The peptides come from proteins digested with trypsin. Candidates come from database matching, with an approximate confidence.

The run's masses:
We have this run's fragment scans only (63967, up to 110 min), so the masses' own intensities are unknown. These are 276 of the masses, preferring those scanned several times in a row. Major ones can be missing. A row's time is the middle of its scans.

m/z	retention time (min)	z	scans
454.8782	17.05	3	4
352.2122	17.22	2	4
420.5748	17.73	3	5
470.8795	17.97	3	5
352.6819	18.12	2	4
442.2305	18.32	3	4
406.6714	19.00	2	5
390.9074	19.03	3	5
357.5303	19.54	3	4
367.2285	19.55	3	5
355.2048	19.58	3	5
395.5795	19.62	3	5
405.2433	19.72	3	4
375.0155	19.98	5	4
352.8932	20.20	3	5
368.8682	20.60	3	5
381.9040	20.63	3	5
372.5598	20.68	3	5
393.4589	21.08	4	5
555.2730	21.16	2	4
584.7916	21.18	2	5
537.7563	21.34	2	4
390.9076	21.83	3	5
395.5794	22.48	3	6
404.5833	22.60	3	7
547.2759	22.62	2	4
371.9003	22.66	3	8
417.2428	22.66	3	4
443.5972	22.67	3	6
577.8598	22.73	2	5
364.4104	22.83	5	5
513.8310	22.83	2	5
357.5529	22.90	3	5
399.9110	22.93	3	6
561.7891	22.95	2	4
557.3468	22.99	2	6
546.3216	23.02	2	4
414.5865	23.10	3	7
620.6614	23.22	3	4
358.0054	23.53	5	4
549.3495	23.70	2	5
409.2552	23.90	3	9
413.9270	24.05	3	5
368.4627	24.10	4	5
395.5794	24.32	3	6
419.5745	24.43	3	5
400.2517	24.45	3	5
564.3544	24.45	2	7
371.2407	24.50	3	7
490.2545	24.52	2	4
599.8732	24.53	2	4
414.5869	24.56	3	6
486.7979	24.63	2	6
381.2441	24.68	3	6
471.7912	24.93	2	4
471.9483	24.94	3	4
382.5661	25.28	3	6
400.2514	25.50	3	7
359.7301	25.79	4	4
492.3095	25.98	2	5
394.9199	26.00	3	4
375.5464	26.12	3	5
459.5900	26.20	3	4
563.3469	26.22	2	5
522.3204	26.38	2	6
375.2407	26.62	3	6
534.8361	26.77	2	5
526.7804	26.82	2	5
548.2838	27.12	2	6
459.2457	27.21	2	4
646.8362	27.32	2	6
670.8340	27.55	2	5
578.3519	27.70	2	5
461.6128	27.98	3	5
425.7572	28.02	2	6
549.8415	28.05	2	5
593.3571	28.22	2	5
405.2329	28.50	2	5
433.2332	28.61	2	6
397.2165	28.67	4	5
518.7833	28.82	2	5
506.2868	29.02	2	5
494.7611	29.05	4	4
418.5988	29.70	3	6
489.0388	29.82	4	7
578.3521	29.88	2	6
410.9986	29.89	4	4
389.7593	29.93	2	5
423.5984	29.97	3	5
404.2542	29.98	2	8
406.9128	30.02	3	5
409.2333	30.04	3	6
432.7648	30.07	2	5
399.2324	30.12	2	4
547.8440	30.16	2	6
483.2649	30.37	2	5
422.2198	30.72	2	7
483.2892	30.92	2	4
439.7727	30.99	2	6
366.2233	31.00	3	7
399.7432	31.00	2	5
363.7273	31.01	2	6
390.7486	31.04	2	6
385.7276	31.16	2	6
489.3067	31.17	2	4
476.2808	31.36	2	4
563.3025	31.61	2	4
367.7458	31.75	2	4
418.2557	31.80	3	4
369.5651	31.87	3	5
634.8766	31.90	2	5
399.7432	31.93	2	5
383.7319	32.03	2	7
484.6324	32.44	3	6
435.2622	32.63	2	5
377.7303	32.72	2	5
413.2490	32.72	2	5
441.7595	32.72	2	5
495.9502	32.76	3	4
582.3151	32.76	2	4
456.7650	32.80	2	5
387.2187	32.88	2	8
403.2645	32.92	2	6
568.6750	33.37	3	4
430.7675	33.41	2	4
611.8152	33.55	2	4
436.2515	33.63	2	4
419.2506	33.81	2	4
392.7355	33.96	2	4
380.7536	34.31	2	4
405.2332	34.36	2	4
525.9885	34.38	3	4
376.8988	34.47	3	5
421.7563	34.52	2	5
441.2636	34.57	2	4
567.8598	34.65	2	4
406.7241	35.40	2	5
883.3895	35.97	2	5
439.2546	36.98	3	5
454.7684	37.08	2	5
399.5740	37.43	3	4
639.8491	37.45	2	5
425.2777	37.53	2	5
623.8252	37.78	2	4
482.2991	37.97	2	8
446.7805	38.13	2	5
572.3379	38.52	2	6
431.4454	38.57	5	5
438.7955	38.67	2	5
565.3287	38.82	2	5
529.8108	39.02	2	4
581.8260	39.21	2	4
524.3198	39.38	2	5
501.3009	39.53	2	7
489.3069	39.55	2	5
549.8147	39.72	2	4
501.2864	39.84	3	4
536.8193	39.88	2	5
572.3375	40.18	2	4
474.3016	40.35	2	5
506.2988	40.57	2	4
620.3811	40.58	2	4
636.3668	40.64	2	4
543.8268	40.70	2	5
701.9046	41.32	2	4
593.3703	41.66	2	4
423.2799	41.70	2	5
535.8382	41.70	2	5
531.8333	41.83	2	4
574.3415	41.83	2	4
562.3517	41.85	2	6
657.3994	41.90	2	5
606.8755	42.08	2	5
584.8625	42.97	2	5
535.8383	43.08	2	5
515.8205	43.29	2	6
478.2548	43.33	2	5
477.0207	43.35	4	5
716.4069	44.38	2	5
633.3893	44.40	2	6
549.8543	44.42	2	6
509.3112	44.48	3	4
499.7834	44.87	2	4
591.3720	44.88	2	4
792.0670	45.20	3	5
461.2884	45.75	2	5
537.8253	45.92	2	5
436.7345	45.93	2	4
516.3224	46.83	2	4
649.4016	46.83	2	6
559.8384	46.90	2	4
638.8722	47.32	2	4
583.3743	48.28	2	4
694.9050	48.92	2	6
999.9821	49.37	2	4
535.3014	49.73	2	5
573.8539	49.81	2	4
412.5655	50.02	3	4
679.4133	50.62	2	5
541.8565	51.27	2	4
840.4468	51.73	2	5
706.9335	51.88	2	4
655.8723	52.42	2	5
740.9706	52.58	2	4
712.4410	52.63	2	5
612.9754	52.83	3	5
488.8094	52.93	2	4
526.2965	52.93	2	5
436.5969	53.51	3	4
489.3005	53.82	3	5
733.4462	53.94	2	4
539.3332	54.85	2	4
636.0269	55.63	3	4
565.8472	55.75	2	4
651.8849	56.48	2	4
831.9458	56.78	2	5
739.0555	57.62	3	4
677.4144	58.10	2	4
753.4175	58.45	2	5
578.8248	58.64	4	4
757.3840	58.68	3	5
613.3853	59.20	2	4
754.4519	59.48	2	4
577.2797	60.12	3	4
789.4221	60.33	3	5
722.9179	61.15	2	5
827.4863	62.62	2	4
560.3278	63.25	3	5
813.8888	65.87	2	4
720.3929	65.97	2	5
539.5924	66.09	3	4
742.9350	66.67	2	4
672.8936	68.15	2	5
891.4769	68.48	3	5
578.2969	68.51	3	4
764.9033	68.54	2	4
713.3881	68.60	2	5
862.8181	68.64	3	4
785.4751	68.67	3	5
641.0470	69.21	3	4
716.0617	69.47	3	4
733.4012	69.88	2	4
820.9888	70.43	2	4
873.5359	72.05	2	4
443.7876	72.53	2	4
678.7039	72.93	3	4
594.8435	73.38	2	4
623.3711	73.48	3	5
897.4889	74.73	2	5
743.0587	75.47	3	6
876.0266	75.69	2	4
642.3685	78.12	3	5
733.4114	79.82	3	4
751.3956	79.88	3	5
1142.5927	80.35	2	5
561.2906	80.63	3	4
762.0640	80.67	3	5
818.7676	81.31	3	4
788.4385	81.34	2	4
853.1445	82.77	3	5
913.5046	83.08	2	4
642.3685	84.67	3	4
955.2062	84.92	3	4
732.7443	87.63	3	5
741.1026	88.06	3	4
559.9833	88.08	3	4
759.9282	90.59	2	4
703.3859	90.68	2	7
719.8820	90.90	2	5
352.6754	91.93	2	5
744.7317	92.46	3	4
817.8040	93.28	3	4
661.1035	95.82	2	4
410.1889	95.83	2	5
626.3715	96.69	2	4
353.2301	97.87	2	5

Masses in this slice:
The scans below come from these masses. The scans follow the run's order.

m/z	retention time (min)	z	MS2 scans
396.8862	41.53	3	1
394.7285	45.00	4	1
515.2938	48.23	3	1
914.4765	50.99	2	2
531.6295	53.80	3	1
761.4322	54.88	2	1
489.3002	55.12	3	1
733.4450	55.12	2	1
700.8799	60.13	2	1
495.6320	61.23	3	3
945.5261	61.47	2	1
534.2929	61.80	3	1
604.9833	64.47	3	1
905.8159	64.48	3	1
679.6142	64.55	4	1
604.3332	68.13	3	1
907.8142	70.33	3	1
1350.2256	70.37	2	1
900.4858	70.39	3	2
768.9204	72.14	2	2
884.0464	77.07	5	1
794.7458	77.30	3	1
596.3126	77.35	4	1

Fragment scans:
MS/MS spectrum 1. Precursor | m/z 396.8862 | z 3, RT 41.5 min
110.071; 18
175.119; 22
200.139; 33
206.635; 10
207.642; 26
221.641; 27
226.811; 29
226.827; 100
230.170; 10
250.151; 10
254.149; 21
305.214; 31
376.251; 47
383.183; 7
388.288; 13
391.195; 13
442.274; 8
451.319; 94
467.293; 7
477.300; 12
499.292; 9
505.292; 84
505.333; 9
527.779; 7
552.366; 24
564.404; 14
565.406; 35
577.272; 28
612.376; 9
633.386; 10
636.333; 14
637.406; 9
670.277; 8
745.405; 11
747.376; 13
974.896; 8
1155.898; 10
Hits:
1) [+304.2071]-HGIWSER 98%
Marked peaks: 110.071 -> imm H, 175.119 -> y1, 221.641 -> b1^2+, 250.151 -> b2^2+, 305.214 -> tag ion, 391.195 -> y3, 442.274 -> b1, 499.292 -> b2, 577.272 -> y4, 612.376 -> b3, 747.376 -> y6

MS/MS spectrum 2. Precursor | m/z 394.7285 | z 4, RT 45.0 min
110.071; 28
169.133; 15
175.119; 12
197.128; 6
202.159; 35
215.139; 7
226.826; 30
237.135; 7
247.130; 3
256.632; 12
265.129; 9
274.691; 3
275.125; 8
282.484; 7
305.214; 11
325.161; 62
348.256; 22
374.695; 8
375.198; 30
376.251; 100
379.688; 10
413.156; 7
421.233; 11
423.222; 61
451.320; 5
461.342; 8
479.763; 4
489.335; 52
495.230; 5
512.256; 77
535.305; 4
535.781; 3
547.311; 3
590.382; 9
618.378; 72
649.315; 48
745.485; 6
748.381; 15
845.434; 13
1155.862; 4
Hits:
1) [+304.2071]-AIEIPVHHAER 99%
Marked peaks: 110.071 -> imm H, 169.133 -> internal-PV-CO, 175.119 -> y1, 197.128 -> internal-PV, 237.135 -> internal-VH, 247.130 -> internal-HH-CO, 256.632 -> y4^2+, 275.125 -> internal-HH, 282.484 -> y7^3+, 305.214 -> tag ion, 325.161 -> y5^2+, 348.256 -> a1, 374.695 -> y6^2+, 375.198 -> y3, 376.251 -> b1, 423.222 -> y7^2+, 461.342 -> a2, 479.763 -> y8^2+, 489.335 -> b2, 495.230 -> y4-NH3, 512.256 -> y4, 590.382 -> a3, 618.378 -> b3, 649.315 -> y5, 748.381 -> y6, 845.434 -> y7

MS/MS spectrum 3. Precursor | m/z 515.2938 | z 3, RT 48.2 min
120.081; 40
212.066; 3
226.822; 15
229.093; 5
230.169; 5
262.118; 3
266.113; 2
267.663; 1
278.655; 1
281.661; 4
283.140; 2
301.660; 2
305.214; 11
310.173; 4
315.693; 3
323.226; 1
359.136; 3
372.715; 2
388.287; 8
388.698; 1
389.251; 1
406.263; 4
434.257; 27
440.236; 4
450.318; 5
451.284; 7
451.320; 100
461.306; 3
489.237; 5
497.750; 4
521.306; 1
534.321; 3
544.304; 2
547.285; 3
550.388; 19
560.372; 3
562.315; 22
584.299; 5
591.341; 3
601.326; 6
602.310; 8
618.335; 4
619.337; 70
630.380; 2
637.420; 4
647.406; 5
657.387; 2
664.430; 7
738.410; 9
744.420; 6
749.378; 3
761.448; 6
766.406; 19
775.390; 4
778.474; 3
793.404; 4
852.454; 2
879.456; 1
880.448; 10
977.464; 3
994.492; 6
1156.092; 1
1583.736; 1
Hits:
1) [+304.2071]-EQGFNNVK[+304.2071] 99%
Marked peaks: 120.081 -> imm F, 229.093 -> internal-NN, 262.118 -> internal-FN, 305.214 -> tag ion, 406.263 -> a1, 434.257 -> b1, 451.320 -> y1, 534.321 -> a2, 544.304 -> b2-H2O, 550.388 -> y2, 562.315 -> b2, 591.341 -> a3, 601.326 -> b3-H2O, 602.310 -> b3-NH3, 619.337 -> b3, 647.406 -> y3-NH3, 664.430 -> y3, 738.410 -> a4, 749.378 -> b4-NH3, 761.448 -> y4-NH3, 766.406 -> b4, 778.474 -> y4, 852.454 -> a5, 880.448 -> b5, 977.464 -> b6-NH3, 994.492 -> b6

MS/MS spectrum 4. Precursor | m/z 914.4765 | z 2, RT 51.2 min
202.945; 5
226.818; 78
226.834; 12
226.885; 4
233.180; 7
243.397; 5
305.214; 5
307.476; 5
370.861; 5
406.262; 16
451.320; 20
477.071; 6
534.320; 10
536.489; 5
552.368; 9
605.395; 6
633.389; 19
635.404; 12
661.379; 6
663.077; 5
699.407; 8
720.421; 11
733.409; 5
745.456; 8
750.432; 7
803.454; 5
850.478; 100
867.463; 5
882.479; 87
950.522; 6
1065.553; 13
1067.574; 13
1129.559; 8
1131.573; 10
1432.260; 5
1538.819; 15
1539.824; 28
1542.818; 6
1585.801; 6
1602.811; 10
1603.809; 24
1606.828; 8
Hits:
1) [+304.2071]-TQVSM[+15.9949]FDM[+15.9949]TK[+304.2071] 99%
Marked peaks: 305.214 -> tag ion, 406.262 -> b1, 451.320 -> y1, 534.320 -> b2, 552.368 -> y2, 605.395 -> a3, 633.389 -> b3, 635.404 -> y3-CH4SO, 699.407 -> y3, 720.421 -> b4, 750.432 -> y4-CH4SO, 803.454 -> b5-CH4SO, 867.463 -> b5, 882.479 -> precursor-CH4SO^2+, 950.522 -> b6-CH4SO, 1065.553 -> b7-CH4SO, 1129.559 -> b7, 1131.573 -> y7-CH4SO

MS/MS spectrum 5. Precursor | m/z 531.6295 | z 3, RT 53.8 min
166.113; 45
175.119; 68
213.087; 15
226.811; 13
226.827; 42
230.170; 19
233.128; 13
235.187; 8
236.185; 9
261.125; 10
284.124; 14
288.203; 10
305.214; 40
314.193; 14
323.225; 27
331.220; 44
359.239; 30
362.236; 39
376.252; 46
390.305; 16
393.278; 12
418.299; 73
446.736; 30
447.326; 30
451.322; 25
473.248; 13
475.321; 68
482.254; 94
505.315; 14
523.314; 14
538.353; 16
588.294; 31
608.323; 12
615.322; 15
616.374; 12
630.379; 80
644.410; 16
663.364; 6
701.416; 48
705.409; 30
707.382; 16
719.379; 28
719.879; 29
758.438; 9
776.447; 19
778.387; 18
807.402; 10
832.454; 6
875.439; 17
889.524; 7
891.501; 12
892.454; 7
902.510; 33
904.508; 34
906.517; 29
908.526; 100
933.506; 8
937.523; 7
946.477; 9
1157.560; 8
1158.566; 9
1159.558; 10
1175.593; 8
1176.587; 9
Hits:
1) [+304.2071]-LPDAPYVSDRR 99%
Marked peaks: 166.113 -> y2^2+, 175.119 -> y1, 213.087 -> internal-PD, 233.128 -> internal-PY-CO, 261.125 -> internal-PY, 284.124 -> internal-PDA, 305.214 -> tag ion, 314.193 -> y2-NH3, 331.220 -> y2, 390.305 -> a1, 418.299 -> b1, 446.736 -> y7^2+, 473.248 -> y8-H2O^2+, 482.254 -> y8^2+, 588.294 -> y10^2+, 615.322 -> y5-NH3, 630.379 -> b3, 701.416 -> b4, 778.387 -> y6-NH3, 875.439 -> y7-NH3, 946.477 -> y8-NH3, 1157.560 -> y10-H2O, 1158.566 -> y10-H2O iso1

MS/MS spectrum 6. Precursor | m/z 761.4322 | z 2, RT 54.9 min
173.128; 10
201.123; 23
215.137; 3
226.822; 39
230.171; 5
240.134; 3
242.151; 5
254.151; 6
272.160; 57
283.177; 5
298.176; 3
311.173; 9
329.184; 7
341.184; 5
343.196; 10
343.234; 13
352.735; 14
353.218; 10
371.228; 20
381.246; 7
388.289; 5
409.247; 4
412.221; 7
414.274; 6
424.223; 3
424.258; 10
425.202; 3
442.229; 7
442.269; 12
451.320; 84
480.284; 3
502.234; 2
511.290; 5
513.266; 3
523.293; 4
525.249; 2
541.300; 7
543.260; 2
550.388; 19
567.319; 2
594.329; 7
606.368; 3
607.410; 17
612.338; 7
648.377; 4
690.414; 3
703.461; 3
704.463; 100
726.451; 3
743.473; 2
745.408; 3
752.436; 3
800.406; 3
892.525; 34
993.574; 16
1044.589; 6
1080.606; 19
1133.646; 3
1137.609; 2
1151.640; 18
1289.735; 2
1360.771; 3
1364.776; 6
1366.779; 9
Hits:
1) SIAVASTMGPGVK[+304.2071] 99%
Marked peaks: 173.128 -> a2, 201.123 -> b2, 242.151 -> internal-AVA, 254.151 -> b3-H2O, 272.160 -> b3, 311.173 -> internal-GPGV, 329.184 -> internal-AVAS, 343.234 -> a4, 353.218 -> b4-H2O, 371.228 -> b4, 414.274 -> a5, 424.258 -> b5-H2O, 442.269 -> b5, 451.320 -> y1, 511.290 -> b6-H2O, 550.388 -> y2, 567.319 -> y9-H2O^2+, 607.410 -> y3, 612.338 -> b7-H2O, 704.463 -> y4, 752.436 -> precursor-H2O^2+, 892.525 -> y6, 993.574 -> y7, 1080.606 -> y8, 1151.640 -> y9

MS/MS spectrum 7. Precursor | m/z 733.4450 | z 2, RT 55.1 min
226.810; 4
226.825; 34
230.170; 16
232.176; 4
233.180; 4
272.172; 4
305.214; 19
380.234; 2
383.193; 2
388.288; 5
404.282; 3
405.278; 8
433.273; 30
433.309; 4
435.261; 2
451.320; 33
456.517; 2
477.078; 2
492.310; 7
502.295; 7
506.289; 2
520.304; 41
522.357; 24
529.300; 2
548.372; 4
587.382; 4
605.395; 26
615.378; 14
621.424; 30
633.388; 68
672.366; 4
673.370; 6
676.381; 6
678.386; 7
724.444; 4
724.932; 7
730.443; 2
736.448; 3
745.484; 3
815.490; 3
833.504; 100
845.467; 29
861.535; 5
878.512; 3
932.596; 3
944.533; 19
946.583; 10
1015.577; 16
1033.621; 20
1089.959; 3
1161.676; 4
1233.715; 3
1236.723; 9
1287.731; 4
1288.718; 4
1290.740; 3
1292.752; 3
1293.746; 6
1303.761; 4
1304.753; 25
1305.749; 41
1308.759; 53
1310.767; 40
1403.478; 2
Hits:
1) [+304.2071]-QSLPDVAK[+304.2071] 99%
Marked peaks: 305.214 -> tag ion, 383.193 -> internal-PDVA, 405.278 -> a1, 433.273 -> b1, 433.309 -> y1-H2O, 451.320 -> y1, 492.310 -> a2, 502.295 -> b2-H2O, 520.304 -> b2, 522.357 -> y2, 605.395 -> a3, 615.378 -> b3-H2O, 621.424 -> y3, 633.388 -> b3, 724.444 -> precursor-H2O^2+, 724.932 -> precursor-NH3^2+, 730.443 -> b4, 736.448 -> y4, 815.490 -> y5-H2O, 833.504 -> y5, 845.467 -> b5, 944.533 -> b6, 946.583 -> y6, 1015.577 -> b7, 1033.621 -> y7

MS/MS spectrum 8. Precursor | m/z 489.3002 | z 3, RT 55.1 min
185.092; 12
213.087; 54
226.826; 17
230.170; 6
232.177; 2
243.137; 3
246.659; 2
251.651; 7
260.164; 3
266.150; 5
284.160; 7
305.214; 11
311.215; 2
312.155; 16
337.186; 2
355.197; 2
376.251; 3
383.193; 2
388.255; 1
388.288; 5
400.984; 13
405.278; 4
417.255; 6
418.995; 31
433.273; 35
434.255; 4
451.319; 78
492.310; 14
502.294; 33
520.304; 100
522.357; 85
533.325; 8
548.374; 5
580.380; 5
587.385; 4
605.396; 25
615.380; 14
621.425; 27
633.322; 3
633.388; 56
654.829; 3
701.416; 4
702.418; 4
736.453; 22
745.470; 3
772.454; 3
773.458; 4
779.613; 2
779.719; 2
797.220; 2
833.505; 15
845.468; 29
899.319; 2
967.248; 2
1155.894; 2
Same neutral mass as scan 7, in a different charge state and at about the same time. Shared peaks include that scan's b2, b3, b5, y1, y2, y3, y4 and y5.
Hits:
1) [+304.2071]-QSLPDVAK[+304.2071] 99%
Marked peaks: 185.092 -> internal-PD-CO, 213.087 -> internal-PD, 305.214 -> tag ion, 311.215 -> y3^2+, 312.155 -> internal-PDV, 383.193 -> internal-PDVA, 405.278 -> a1, 417.255 -> y5^2+, 433.273 -> b1, 451.319 -> y1, 492.310 -> a2, 502.294 -> b2-H2O, 520.304 -> b2, 522.357 -> y2, 605.396 -> a3, 615.380 -> b3-H2O, 621.425 -> y3, 633.388 -> b3, 736.453 -> y4, 833.505 -> y5, 845.468 -> b5

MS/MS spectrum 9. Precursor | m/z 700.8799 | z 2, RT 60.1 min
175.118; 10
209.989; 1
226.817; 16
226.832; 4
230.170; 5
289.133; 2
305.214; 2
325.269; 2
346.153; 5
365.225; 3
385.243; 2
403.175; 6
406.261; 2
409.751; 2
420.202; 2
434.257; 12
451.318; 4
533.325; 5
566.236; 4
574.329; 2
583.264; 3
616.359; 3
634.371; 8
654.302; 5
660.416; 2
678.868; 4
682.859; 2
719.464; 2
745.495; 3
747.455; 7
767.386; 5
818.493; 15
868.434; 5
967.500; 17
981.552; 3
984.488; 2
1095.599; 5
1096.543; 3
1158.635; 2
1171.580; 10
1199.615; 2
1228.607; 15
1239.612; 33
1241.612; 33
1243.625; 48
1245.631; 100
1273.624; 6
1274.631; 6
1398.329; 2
Hits:
1) [+304.2071]-EVTLAYGGMR 99%
Marked peaks: 175.118 -> y1, 289.133 -> y2-NH3, 305.214 -> tag ion, 346.153 -> y3-NH3, 385.243 -> internal-VTLA, 403.175 -> y4-NH3, 406.261 -> a1, 420.202 -> y4, 434.257 -> b1, 533.325 -> b2, 566.236 -> y5-NH3, 583.264 -> y5, 616.359 -> b3-H2O, 634.371 -> b3, 654.302 -> y6, 719.464 -> a4, 747.455 -> b4, 767.386 -> y7, 818.493 -> b5, 868.434 -> y8, 967.500 -> y9, 981.552 -> b6, 1095.599 -> b8

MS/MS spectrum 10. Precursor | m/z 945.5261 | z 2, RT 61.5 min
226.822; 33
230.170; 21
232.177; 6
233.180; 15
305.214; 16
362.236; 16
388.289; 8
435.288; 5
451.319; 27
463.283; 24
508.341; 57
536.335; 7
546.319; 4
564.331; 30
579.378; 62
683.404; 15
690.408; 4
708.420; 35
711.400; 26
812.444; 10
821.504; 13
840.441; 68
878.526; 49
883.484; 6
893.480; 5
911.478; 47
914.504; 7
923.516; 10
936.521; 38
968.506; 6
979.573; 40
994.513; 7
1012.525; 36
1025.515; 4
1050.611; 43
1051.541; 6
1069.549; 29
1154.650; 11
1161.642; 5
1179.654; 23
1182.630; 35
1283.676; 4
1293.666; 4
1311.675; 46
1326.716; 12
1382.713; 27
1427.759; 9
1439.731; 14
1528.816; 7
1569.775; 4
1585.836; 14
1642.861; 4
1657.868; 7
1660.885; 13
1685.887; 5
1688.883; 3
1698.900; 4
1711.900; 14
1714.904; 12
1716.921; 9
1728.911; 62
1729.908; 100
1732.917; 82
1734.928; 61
Hits:
1) [+304.2071]-GTTFEATGLEAGK[+304.2071] 99%
Marked peaks: 305.214 -> tag ion, 362.236 -> b1, 435.288 -> a2, 451.319 -> y1, 463.283 -> b2, 508.341 -> y2, 536.335 -> a3, 546.319 -> b3-H2O, 564.331 -> b3, 579.378 -> y3, 683.404 -> a4, 690.408 -> y4-H2O, 708.420 -> y4, 711.400 -> b4, 812.444 -> a5, 821.504 -> y5, 840.441 -> b5, 878.526 -> y6, 883.484 -> a6, 911.478 -> b6, 936.521 -> precursor-H2O^2+, 979.573 -> y7, 994.513 -> b7-H2O, 1012.525 -> b7, 1050.611 -> y8, 1051.541 -> b8-H2O, 1069.549 -> b8, 1161.642 -> y9-H2O, 1179.654 -> y9, 1182.630 -> b9, 1283.676 -> a10, 1293.666 -> b10-H2O, 1311.675 -> b10, 1326.716 -> y10, 1382.713 -> b11, 1427.759 -> y11, 1439.731 -> b12, 1528.816 -> y12

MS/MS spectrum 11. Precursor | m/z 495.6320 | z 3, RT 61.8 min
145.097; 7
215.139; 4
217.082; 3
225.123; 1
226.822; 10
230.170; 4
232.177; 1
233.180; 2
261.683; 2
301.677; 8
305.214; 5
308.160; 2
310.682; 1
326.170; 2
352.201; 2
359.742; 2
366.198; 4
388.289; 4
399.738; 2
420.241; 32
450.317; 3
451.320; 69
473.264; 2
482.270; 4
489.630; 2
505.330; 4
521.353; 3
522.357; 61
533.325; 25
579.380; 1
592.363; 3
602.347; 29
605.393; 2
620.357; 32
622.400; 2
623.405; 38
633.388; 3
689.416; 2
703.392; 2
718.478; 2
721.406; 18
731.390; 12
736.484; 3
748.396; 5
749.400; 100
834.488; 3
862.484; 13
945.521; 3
Hits:
1) [+304.2071]-DISELTAK[+304.2071] 99%
Marked peaks: 215.139 -> internal-LT, 217.082 -> internal-SE, 261.683 -> y2^2+, 305.214 -> tag ion, 359.742 -> y4-H2O^2+, 420.241 -> b1, 451.320 -> y1, 489.630 -> precursor-H2O^3+, 505.330 -> a2, 522.357 -> y2, 533.325 -> b2, 592.363 -> a3, 602.347 -> b3-H2O, 605.393 -> y3-H2O, 620.357 -> b3, 623.405 -> y3, 718.478 -> y4-H2O, 721.406 -> a4, 731.390 -> b4-H2O, 736.484 -> y4, 749.400 -> b4, 834.488 -> a5, 862.484 -> b5, 945.521 -> b6-H2O

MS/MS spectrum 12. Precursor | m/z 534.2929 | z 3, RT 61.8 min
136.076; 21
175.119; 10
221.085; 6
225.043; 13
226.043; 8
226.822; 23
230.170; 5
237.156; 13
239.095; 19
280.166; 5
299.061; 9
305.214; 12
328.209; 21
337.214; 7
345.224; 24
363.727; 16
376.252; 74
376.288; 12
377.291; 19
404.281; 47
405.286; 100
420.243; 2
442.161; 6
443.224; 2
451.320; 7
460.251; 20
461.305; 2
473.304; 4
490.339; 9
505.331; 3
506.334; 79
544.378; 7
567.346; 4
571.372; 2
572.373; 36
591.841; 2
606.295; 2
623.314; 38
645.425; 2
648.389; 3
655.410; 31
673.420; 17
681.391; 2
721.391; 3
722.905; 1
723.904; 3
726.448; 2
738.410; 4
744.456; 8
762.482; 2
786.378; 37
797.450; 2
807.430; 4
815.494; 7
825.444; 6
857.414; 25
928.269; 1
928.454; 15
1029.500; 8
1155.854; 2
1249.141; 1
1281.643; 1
Hits:
1) [+304.2071]-APVTAAYYDVAR 99%
Marked peaks: 136.076 -> imm Y, 175.119 -> y1, 305.214 -> tag ion, 345.224 -> y3, 376.252 -> b1, 442.161 -> internal-YYD, 443.224 -> y4-NH3, 460.251 -> y4, 473.304 -> b2, 544.378 -> a3, 572.373 -> b3, 623.314 -> y5, 645.425 -> a4, 655.410 -> b4-H2O, 673.420 -> b4, 726.448 -> b5-H2O, 744.456 -> b5, 786.378 -> y6, 815.494 -> b6, 857.414 -> y7, 928.454 -> y8, 1029.500 -> y9

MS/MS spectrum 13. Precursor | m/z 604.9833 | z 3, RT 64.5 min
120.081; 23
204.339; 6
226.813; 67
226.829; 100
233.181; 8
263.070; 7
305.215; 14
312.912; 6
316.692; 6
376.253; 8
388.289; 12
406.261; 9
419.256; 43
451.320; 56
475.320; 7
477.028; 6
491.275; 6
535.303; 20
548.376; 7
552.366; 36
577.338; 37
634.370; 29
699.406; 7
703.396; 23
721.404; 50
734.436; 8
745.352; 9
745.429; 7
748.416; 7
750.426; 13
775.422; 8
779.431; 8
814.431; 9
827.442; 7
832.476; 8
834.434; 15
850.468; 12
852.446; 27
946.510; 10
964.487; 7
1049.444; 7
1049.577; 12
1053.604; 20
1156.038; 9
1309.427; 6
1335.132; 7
Relative to scan 4, the neutral mass is about 15.01 Da lighter. Recurring here: scan 4's b1, y1, y2 and y3. Moved by the same mass: scan 4's b5 to 852.446.
Hits:
1) [+304.2071]-TQ[+0.9840]VSMFDM[+15.9949]TK[+304.2071] 99%
Marked peaks: 120.081 -> imm F, 305.215 -> tag ion, 406.261 -> b1, 451.320 -> y1, 535.303 -> b2, 552.366 -> y2, 634.370 -> b3, 699.406 -> y3, 703.396 -> b4-H2O, 721.404 -> b4, 750.426 -> y4-CH4SO, 814.431 -> y4, 834.434 -> b5-H2O, 852.446 -> b5

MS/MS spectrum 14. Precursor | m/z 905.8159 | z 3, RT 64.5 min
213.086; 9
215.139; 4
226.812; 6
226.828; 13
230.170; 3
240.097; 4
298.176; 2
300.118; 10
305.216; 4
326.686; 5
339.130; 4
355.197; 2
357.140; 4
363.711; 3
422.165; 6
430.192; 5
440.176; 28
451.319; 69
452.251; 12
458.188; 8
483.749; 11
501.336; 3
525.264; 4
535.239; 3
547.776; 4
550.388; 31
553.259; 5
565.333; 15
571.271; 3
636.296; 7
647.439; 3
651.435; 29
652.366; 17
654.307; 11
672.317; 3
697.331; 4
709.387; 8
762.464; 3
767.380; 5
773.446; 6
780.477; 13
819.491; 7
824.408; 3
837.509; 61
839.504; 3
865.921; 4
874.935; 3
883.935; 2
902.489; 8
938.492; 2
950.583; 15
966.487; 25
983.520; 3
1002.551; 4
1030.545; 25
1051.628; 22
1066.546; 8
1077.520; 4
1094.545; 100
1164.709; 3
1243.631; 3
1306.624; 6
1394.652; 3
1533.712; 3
Hits:
1) [+304.2071]-M[+15.9949]ISGQEQPDSGTITLGETVK[+304.2071] 99%
Marked peaks: 213.086 -> internal-PD, 215.139 -> internal-TI, 300.118 -> internal-PDS, 305.216 -> tag ion, 357.140 -> internal-PDSG, 451.319 -> y1, 452.251 -> b1, 458.188 -> internal-PDSGT, 501.336 -> b2-CH4SO, 550.388 -> y2, 565.333 -> b2, 571.271 -> internal-PDSGTI, 651.435 -> y3, 652.366 -> b3, 709.387 -> b4, 762.464 -> y4-H2O, 773.446 -> b5-CH4SO, 780.477 -> y4, 819.491 -> y5-H2O, 902.489 -> b6-CH4SO, 938.492 -> a6, 950.583 -> y6, 966.487 -> b6, 1030.545 -> b7-CH4SO, 1051.628 -> y7, 1066.546 -> a7, 1077.520 -> b7-NH3, 1094.545 -> b7, 1164.709 -> y8, 1306.624 -> b9, 1533.712 -> b12-H2O

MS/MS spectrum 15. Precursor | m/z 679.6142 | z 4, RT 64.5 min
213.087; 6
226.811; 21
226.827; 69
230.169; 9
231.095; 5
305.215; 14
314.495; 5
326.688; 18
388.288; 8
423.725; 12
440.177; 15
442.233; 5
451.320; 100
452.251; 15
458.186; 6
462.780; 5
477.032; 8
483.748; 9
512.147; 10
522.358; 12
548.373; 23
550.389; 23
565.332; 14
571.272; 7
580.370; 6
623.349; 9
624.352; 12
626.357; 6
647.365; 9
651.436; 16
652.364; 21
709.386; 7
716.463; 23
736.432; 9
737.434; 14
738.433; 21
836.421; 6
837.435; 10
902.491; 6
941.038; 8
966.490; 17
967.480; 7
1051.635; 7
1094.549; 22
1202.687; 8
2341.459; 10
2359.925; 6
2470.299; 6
The same neutral mass as scan 14, at another charge and at about the same time. The peaks in common include that scan's b3, b4, b6, b7, y1, y2, y3 and y7.
Hits:
1) [+304.2071]-M[+15.9949]ISGQEQPDSGTITLGETVK[+304.2071] 99%
Marked peaks: 305.215 -> tag ion, 451.320 -> y1, 452.251 -> b1, 458.186 -> internal-PDSGT, 550.389 -> y2, 565.332 -> b2, 571.272 -> internal-PDSGTI, 651.436 -> y3, 652.364 -> b3, 709.386 -> b4, 902.491 -> b6-CH4SO, 966.490 -> b6, 1051.635 -> y7, 1094.549 -> b7

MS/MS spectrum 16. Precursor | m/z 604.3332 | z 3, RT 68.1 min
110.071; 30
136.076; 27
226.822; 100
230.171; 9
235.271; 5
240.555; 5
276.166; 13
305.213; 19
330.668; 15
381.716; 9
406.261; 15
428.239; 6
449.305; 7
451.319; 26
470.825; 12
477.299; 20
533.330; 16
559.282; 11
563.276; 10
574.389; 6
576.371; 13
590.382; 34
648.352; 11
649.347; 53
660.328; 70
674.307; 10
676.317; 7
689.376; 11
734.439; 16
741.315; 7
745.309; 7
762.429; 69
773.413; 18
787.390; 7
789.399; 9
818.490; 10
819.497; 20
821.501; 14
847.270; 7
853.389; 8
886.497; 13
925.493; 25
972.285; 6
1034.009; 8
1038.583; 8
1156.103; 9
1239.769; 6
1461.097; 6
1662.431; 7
Hits:
1) [+304.2071]-TENLYILPASQ[+0.9840]TR 95%
Marked peaks: 136.076 -> imm Y, 276.166 -> y2, 305.213 -> tag ion, 330.668 -> y6^2+, 406.261 -> b1, 563.276 -> y5, 649.347 -> b3, 660.328 -> y6, 734.439 -> a4, 762.429 -> b4, 773.413 -> y7, 886.497 -> y8, 925.493 -> b5, 1038.583 -> b6

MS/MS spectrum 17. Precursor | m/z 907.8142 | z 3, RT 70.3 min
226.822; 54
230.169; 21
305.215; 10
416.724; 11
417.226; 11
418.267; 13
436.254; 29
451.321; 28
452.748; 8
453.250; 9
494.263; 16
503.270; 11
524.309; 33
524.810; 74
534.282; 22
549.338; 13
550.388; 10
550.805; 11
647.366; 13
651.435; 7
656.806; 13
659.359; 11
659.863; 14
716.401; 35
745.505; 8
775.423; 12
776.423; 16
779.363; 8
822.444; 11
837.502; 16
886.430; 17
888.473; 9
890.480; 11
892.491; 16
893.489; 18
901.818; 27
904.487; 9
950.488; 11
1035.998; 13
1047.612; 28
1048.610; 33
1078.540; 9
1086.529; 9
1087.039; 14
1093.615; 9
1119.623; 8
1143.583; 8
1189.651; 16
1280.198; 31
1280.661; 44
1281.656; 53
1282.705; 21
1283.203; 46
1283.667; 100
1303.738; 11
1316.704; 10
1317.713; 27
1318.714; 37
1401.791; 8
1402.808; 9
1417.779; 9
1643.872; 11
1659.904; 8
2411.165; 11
Hits:
1) [+304.2071]-MISGQEQPDSGTITLGETVK[+304.2071], carrying a sodium ion in place of a proton (+21.982 Da) at an undetermined site 40%
Marked peaks: 305.215 -> tag ion, 436.254 -> b1, 451.321 -> y1, 549.338 -> b2, 550.388 -> y2, 651.435 -> y3, 822.444 -> y13^2+, 837.502 -> y5, 901.818 -> precursor-H2O^3+, 950.488 -> b6, 1078.540 -> b7, 1087.039 -> y18^2+, 1143.583 -> y19^2+, 1643.872 -> y13

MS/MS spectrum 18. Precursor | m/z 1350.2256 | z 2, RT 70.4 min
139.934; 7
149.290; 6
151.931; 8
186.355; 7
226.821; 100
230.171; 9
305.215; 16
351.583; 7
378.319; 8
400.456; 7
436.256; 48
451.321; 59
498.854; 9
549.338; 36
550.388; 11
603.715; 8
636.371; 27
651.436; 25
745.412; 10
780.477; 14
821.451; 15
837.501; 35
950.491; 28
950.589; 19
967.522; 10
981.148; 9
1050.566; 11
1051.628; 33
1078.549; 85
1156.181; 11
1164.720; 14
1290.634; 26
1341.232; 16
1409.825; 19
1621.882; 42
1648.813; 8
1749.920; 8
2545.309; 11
Against scan 14, the neutral mass is about 15.99 Da lighter. The peaks in common include scan 14's y1, y2, y3, y4, y6, y7 and y8. Shifted by that mass: scan 14's b1 to 436.256, b2 to 549.338, b3 to 636.371, b6 to 950.491, b7 to 1078.549.
Hits:
1) [+304.2071]-MISGQEQPDSGTITLGETVK[+304.2071] 99%
Marked peaks: 305.215 -> tag ion, 436.256 -> b1, 451.321 -> y1, 549.338 -> b2, 550.388 -> y2, 636.371 -> b3, 651.436 -> y3, 780.477 -> y4, 821.451 -> b5, 837.501 -> y5, 950.491 -> b6, 950.589 -> y6, 1051.628 -> y7, 1078.549 -> b7, 1164.720 -> y8, 1290.634 -> b9, 1341.232 -> precursor-H2O^2+, 1409.825 -> y11, 1621.882 -> y13, 1648.813 -> b13

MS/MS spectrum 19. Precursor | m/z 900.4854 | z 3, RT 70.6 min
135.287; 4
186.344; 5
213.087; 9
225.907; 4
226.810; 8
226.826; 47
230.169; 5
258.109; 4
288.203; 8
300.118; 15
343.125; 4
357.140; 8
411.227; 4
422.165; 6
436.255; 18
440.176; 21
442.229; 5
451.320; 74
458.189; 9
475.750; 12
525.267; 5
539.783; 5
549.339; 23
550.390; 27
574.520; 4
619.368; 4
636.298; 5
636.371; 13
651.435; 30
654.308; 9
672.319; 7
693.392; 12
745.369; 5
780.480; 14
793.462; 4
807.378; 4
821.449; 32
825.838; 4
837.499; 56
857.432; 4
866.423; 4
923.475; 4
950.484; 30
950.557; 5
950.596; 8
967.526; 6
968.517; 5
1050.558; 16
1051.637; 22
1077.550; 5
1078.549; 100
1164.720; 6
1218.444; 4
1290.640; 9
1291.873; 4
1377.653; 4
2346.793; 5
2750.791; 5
The same neutral mass as scan 18, at another charge and at about the same time. The peaks in common include that scan's y1, y2, y3, y4, y5, y6, y7 and y8.
Hits:
1) [+304.2071]-MISGQEQPDSGTITLGETVK[+304.2071] 99%
Marked peaks: 213.087 -> internal-PD, 258.109 -> internal-QE, 300.118 -> internal-PDS, 357.140 -> internal-PDSG, 436.255 -> b1, 451.320 -> y1, 458.189 -> internal-PDSGT, 549.339 -> b2, 550.390 -> y2, 636.371 -> b3, 651.435 -> y3, 693.392 -> b4, 780.480 -> y4, 821.449 -> b5, 837.499 -> y5, 950.484 -> b6, 950.596 -> y6, 1050.558 -> a7, 1051.637 -> y7, 1078.549 -> b7, 1164.720 -> y8, 1290.640 -> b9, 1377.653 -> b10

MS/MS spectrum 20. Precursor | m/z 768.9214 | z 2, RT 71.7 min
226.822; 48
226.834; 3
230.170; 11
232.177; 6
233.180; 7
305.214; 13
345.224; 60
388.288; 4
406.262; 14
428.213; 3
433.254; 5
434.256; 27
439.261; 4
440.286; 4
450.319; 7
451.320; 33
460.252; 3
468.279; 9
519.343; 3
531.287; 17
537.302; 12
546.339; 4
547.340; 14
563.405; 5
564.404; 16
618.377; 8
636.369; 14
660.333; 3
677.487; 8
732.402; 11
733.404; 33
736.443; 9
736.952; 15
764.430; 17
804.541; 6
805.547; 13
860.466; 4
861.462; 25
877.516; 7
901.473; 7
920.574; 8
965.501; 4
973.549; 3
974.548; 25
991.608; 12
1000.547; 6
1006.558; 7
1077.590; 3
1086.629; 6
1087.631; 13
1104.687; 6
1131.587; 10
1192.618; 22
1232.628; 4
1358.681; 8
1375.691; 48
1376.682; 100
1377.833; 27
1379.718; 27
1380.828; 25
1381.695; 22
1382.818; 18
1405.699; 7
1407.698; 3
Hits:
1) [+304.2071]-TMVQLEADLGR 99%
Marked peaks: 305.214 -> tag ion, 345.224 -> y3, 406.262 -> b1, 460.252 -> y4, 531.287 -> y5, 537.302 -> b2, 636.369 -> b3, 660.333 -> y6, 764.430 -> b4, 877.516 -> b5, 901.473 -> y8, 1000.547 -> y9, 1006.558 -> b6, 1077.590 -> b7, 1131.587 -> y10, 1192.618 -> b8
Looks chimeric with: [+304.2071]-EIADQLLK[+304.2071] [z=2] - 451.320 -> y1, 547.340 -> b2, 564.404 -> y2, 618.377 -> b3, 677.487 -> y3, 733.404 -> b4, 805.547 -> y4, 861.462 -> b5, 920.574 -> y5, 974.548 -> b6, 991.608 -> y6, 1087.631 -> b7, 1104.687 -> y7

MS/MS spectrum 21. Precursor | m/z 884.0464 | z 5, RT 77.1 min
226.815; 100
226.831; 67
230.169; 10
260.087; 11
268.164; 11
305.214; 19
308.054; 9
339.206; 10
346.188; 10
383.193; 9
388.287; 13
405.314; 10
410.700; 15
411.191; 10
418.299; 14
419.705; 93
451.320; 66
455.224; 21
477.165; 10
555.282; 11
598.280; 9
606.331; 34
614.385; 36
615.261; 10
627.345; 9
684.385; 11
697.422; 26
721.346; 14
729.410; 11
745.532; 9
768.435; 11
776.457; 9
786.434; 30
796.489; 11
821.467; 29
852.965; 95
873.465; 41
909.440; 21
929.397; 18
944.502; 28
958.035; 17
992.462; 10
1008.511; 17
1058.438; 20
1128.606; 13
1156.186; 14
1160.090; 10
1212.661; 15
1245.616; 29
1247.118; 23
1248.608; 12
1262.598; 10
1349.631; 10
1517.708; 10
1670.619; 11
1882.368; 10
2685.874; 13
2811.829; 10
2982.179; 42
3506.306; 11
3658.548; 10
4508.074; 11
Hits:
1) [+304.2071]-SQGNM[+15.9949]AVTYK[+304.2071]PLSDSDWQELGASDPGLASGDYK[+304.2071] 90%
Marked peaks: 260.087 -> internal-SGD, 268.164 -> internal-PGL, 305.214 -> tag ion, 339.206 -> internal-PGLA, 383.193 -> internal-DPGL, 451.320 -> y1, 606.331 -> y9^2+, 614.385 -> y2, 615.261 -> internal-PLSDSD, 697.422 -> internal-TYK[+304.2071], 729.410 -> y3, 786.434 -> y4, 796.489 -> internal-VTYK[+304.2071], 852.965 -> b10^2+, 873.465 -> y5, 909.440 -> b6, 944.502 -> y6, 958.035 -> b12^2+, 1008.511 -> b7, 1160.090 -> b16^2+

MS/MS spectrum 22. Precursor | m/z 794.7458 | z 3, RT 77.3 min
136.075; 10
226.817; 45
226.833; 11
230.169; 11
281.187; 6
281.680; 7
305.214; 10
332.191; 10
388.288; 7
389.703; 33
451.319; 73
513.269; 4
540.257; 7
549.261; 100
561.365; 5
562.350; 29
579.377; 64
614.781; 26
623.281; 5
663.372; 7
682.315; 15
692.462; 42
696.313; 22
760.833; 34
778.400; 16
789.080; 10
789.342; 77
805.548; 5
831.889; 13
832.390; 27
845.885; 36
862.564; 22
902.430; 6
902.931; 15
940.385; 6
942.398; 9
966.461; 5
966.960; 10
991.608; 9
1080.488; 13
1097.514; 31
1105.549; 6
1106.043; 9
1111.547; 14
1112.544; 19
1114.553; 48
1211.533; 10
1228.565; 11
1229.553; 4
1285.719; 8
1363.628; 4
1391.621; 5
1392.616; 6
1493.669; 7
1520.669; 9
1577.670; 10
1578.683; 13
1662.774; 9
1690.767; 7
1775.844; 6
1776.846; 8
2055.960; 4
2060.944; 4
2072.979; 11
Hits:
1) [+304.2071]-SRDDFGDMYEGLLQK[+304.2071] 99%
Marked peaks: 136.075 -> imm Y, 281.680 -> y2-NH3^2+, 305.214 -> tag ion, 332.191 -> b3^2+, 389.703 -> b4^2+, 451.319 -> y1, 540.257 -> b7-H2O^2+, 549.261 -> b7^2+, 561.365 -> y2-H2O, 562.350 -> y2-NH3, 579.377 -> y2, 614.781 -> b8^2+, 663.372 -> b3, 692.462 -> y3, 696.313 -> b9^2+, 760.833 -> b10^2+, 778.400 -> b4, 789.342 -> b11^2+, 805.548 -> y4, 845.885 -> b12^2+, 862.564 -> y5, 902.430 -> b13^2+, 966.461 -> b14^2+, 966.960 -> b14^2+ iso1, 991.608 -> y6, 1080.488 -> b7-NH3, 1097.514 -> b7, 1211.533 -> b8-NH3, 1228.565 -> b8, 1285.719 -> y8, 1363.628 -> a9, 1391.621 -> b9, 1392.616 -> b9 iso1, 1520.669 -> b10, 1577.670 -> b11, 1578.683 -> b11 iso1, 1662.774 -> a12, 1690.767 -> b12

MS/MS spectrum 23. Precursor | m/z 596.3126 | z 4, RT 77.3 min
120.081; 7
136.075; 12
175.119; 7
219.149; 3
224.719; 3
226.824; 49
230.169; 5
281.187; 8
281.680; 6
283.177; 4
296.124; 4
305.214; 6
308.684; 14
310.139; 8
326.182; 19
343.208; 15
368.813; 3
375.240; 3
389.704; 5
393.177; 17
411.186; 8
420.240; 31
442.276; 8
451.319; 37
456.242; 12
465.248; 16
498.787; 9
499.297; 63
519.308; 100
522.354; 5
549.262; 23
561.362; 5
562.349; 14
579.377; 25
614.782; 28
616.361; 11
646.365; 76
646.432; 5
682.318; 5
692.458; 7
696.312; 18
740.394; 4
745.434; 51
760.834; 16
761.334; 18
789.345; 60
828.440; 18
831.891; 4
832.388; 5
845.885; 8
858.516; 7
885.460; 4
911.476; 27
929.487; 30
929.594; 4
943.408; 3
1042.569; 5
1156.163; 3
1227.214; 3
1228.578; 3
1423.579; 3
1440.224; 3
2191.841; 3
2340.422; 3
The same neutral mass as scan 22, in a different charge state and at about the same time. Shared peaks include that scan's b8^2+, b9^2+, b10^2+, b11^2+, b12^2+, y1, y2 and y3.
Hits:
1) [+304.2071]-SRDDFGDMYEGLLQK[+304.2071] 99%
Marked peaks: 120.081 -> imm F, 136.075 -> imm Y, 281.680 -> y2-NH3^2+, 305.214 -> tag ion, 389.704 -> b4^2+, 451.319 -> y1, 549.262 -> b7^2+, 562.349 -> y2-NH3, 579.377 -> y2, 614.782 -> b8^2+, 692.458 -> y3, 696.312 -> b9^2+, 760.834 -> b10^2+, 761.334 -> b10^2+ iso1, 789.345 -> b11^2+, 845.885 -> b12^2+
Looks chimeric with: [+304.2071]-DVPPDTIVFGVPAR [z=3] - 175.119 -> y1, 343.208 -> y3, 442.276 -> y4, 499.297 -> y5, 519.308 -> b2, 616.361 -> b3, 646.365 -> y6, 745.434 -> y7, 828.440 -> b5, 858.516 -> y8, 929.487 -> b6, 1042.569 -> b7

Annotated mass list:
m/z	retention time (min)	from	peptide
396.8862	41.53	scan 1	[+304.2071]-HGIWSER
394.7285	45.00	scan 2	[+304.2071]-AIEIPVHHAER
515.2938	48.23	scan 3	[+304.2071]-EQGFNNVK[+304.2071]
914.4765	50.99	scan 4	[+304.2071]-TQVSM[+15.9949]FDM[+15.9949]TK[+304.2071]
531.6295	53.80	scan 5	[+304.2071]-LPDAPYVSDRR
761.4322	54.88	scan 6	SIAVASTMGPGVK[+304.2071]
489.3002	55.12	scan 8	[+304.2071]-QSLPDVAK[+304.2071]
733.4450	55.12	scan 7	[+304.2071]-QSLPDVAK[+304.2071]
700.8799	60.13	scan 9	[+304.2071]-EVTLAYGGMR
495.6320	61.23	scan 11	[+304.2071]-DISELTAK[+304.2071]
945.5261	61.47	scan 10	[+304.2071]-GTTFEATGLEAGK[+304.2071]
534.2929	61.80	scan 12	[+304.2071]-APVTAAYYDVAR
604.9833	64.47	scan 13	[+304.2071]-TQ[+0.9840]VSMFDM[+15.9949]TK[+304.2071]
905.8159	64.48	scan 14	[+304.2071]-M[+15.9949]ISGQEQPDSGTITLGETVK[+304.2071]
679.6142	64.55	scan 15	[+304.2071]-M[+15.9949]ISGQEQPDSGTITLGETVK[+304.2071]
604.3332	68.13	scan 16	[+304.2071]-TENLYILPASQ[+0.9840]TR
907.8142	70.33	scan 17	[+304.2071]-MISGQEQPDSGTITLGETVK[+304.2071] plus a sodium ion in place of a proton (+21.982 Da), site not determined (only a guess)
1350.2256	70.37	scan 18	[+304.2071]-MISGQEQPDSGTITLGETVK[+304.2071]
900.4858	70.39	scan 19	[+304.2071]-MISGQEQPDSGTITLGETVK[+304.2071]
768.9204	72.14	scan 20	[+304.2071]-TMVQLEADLGR
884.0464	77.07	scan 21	[+304.2071]-SQGNM[+15.9949]AVTYK[+304.2071]PLSDSDWQELGASDPGLASGDYK[+304.2071]
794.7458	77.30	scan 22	[+304.2071]-SRDDFGDMYEGLLQK[+304.2071]
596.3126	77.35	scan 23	[+304.2071]-SRDDFGDMYEGLLQK[+304.2071]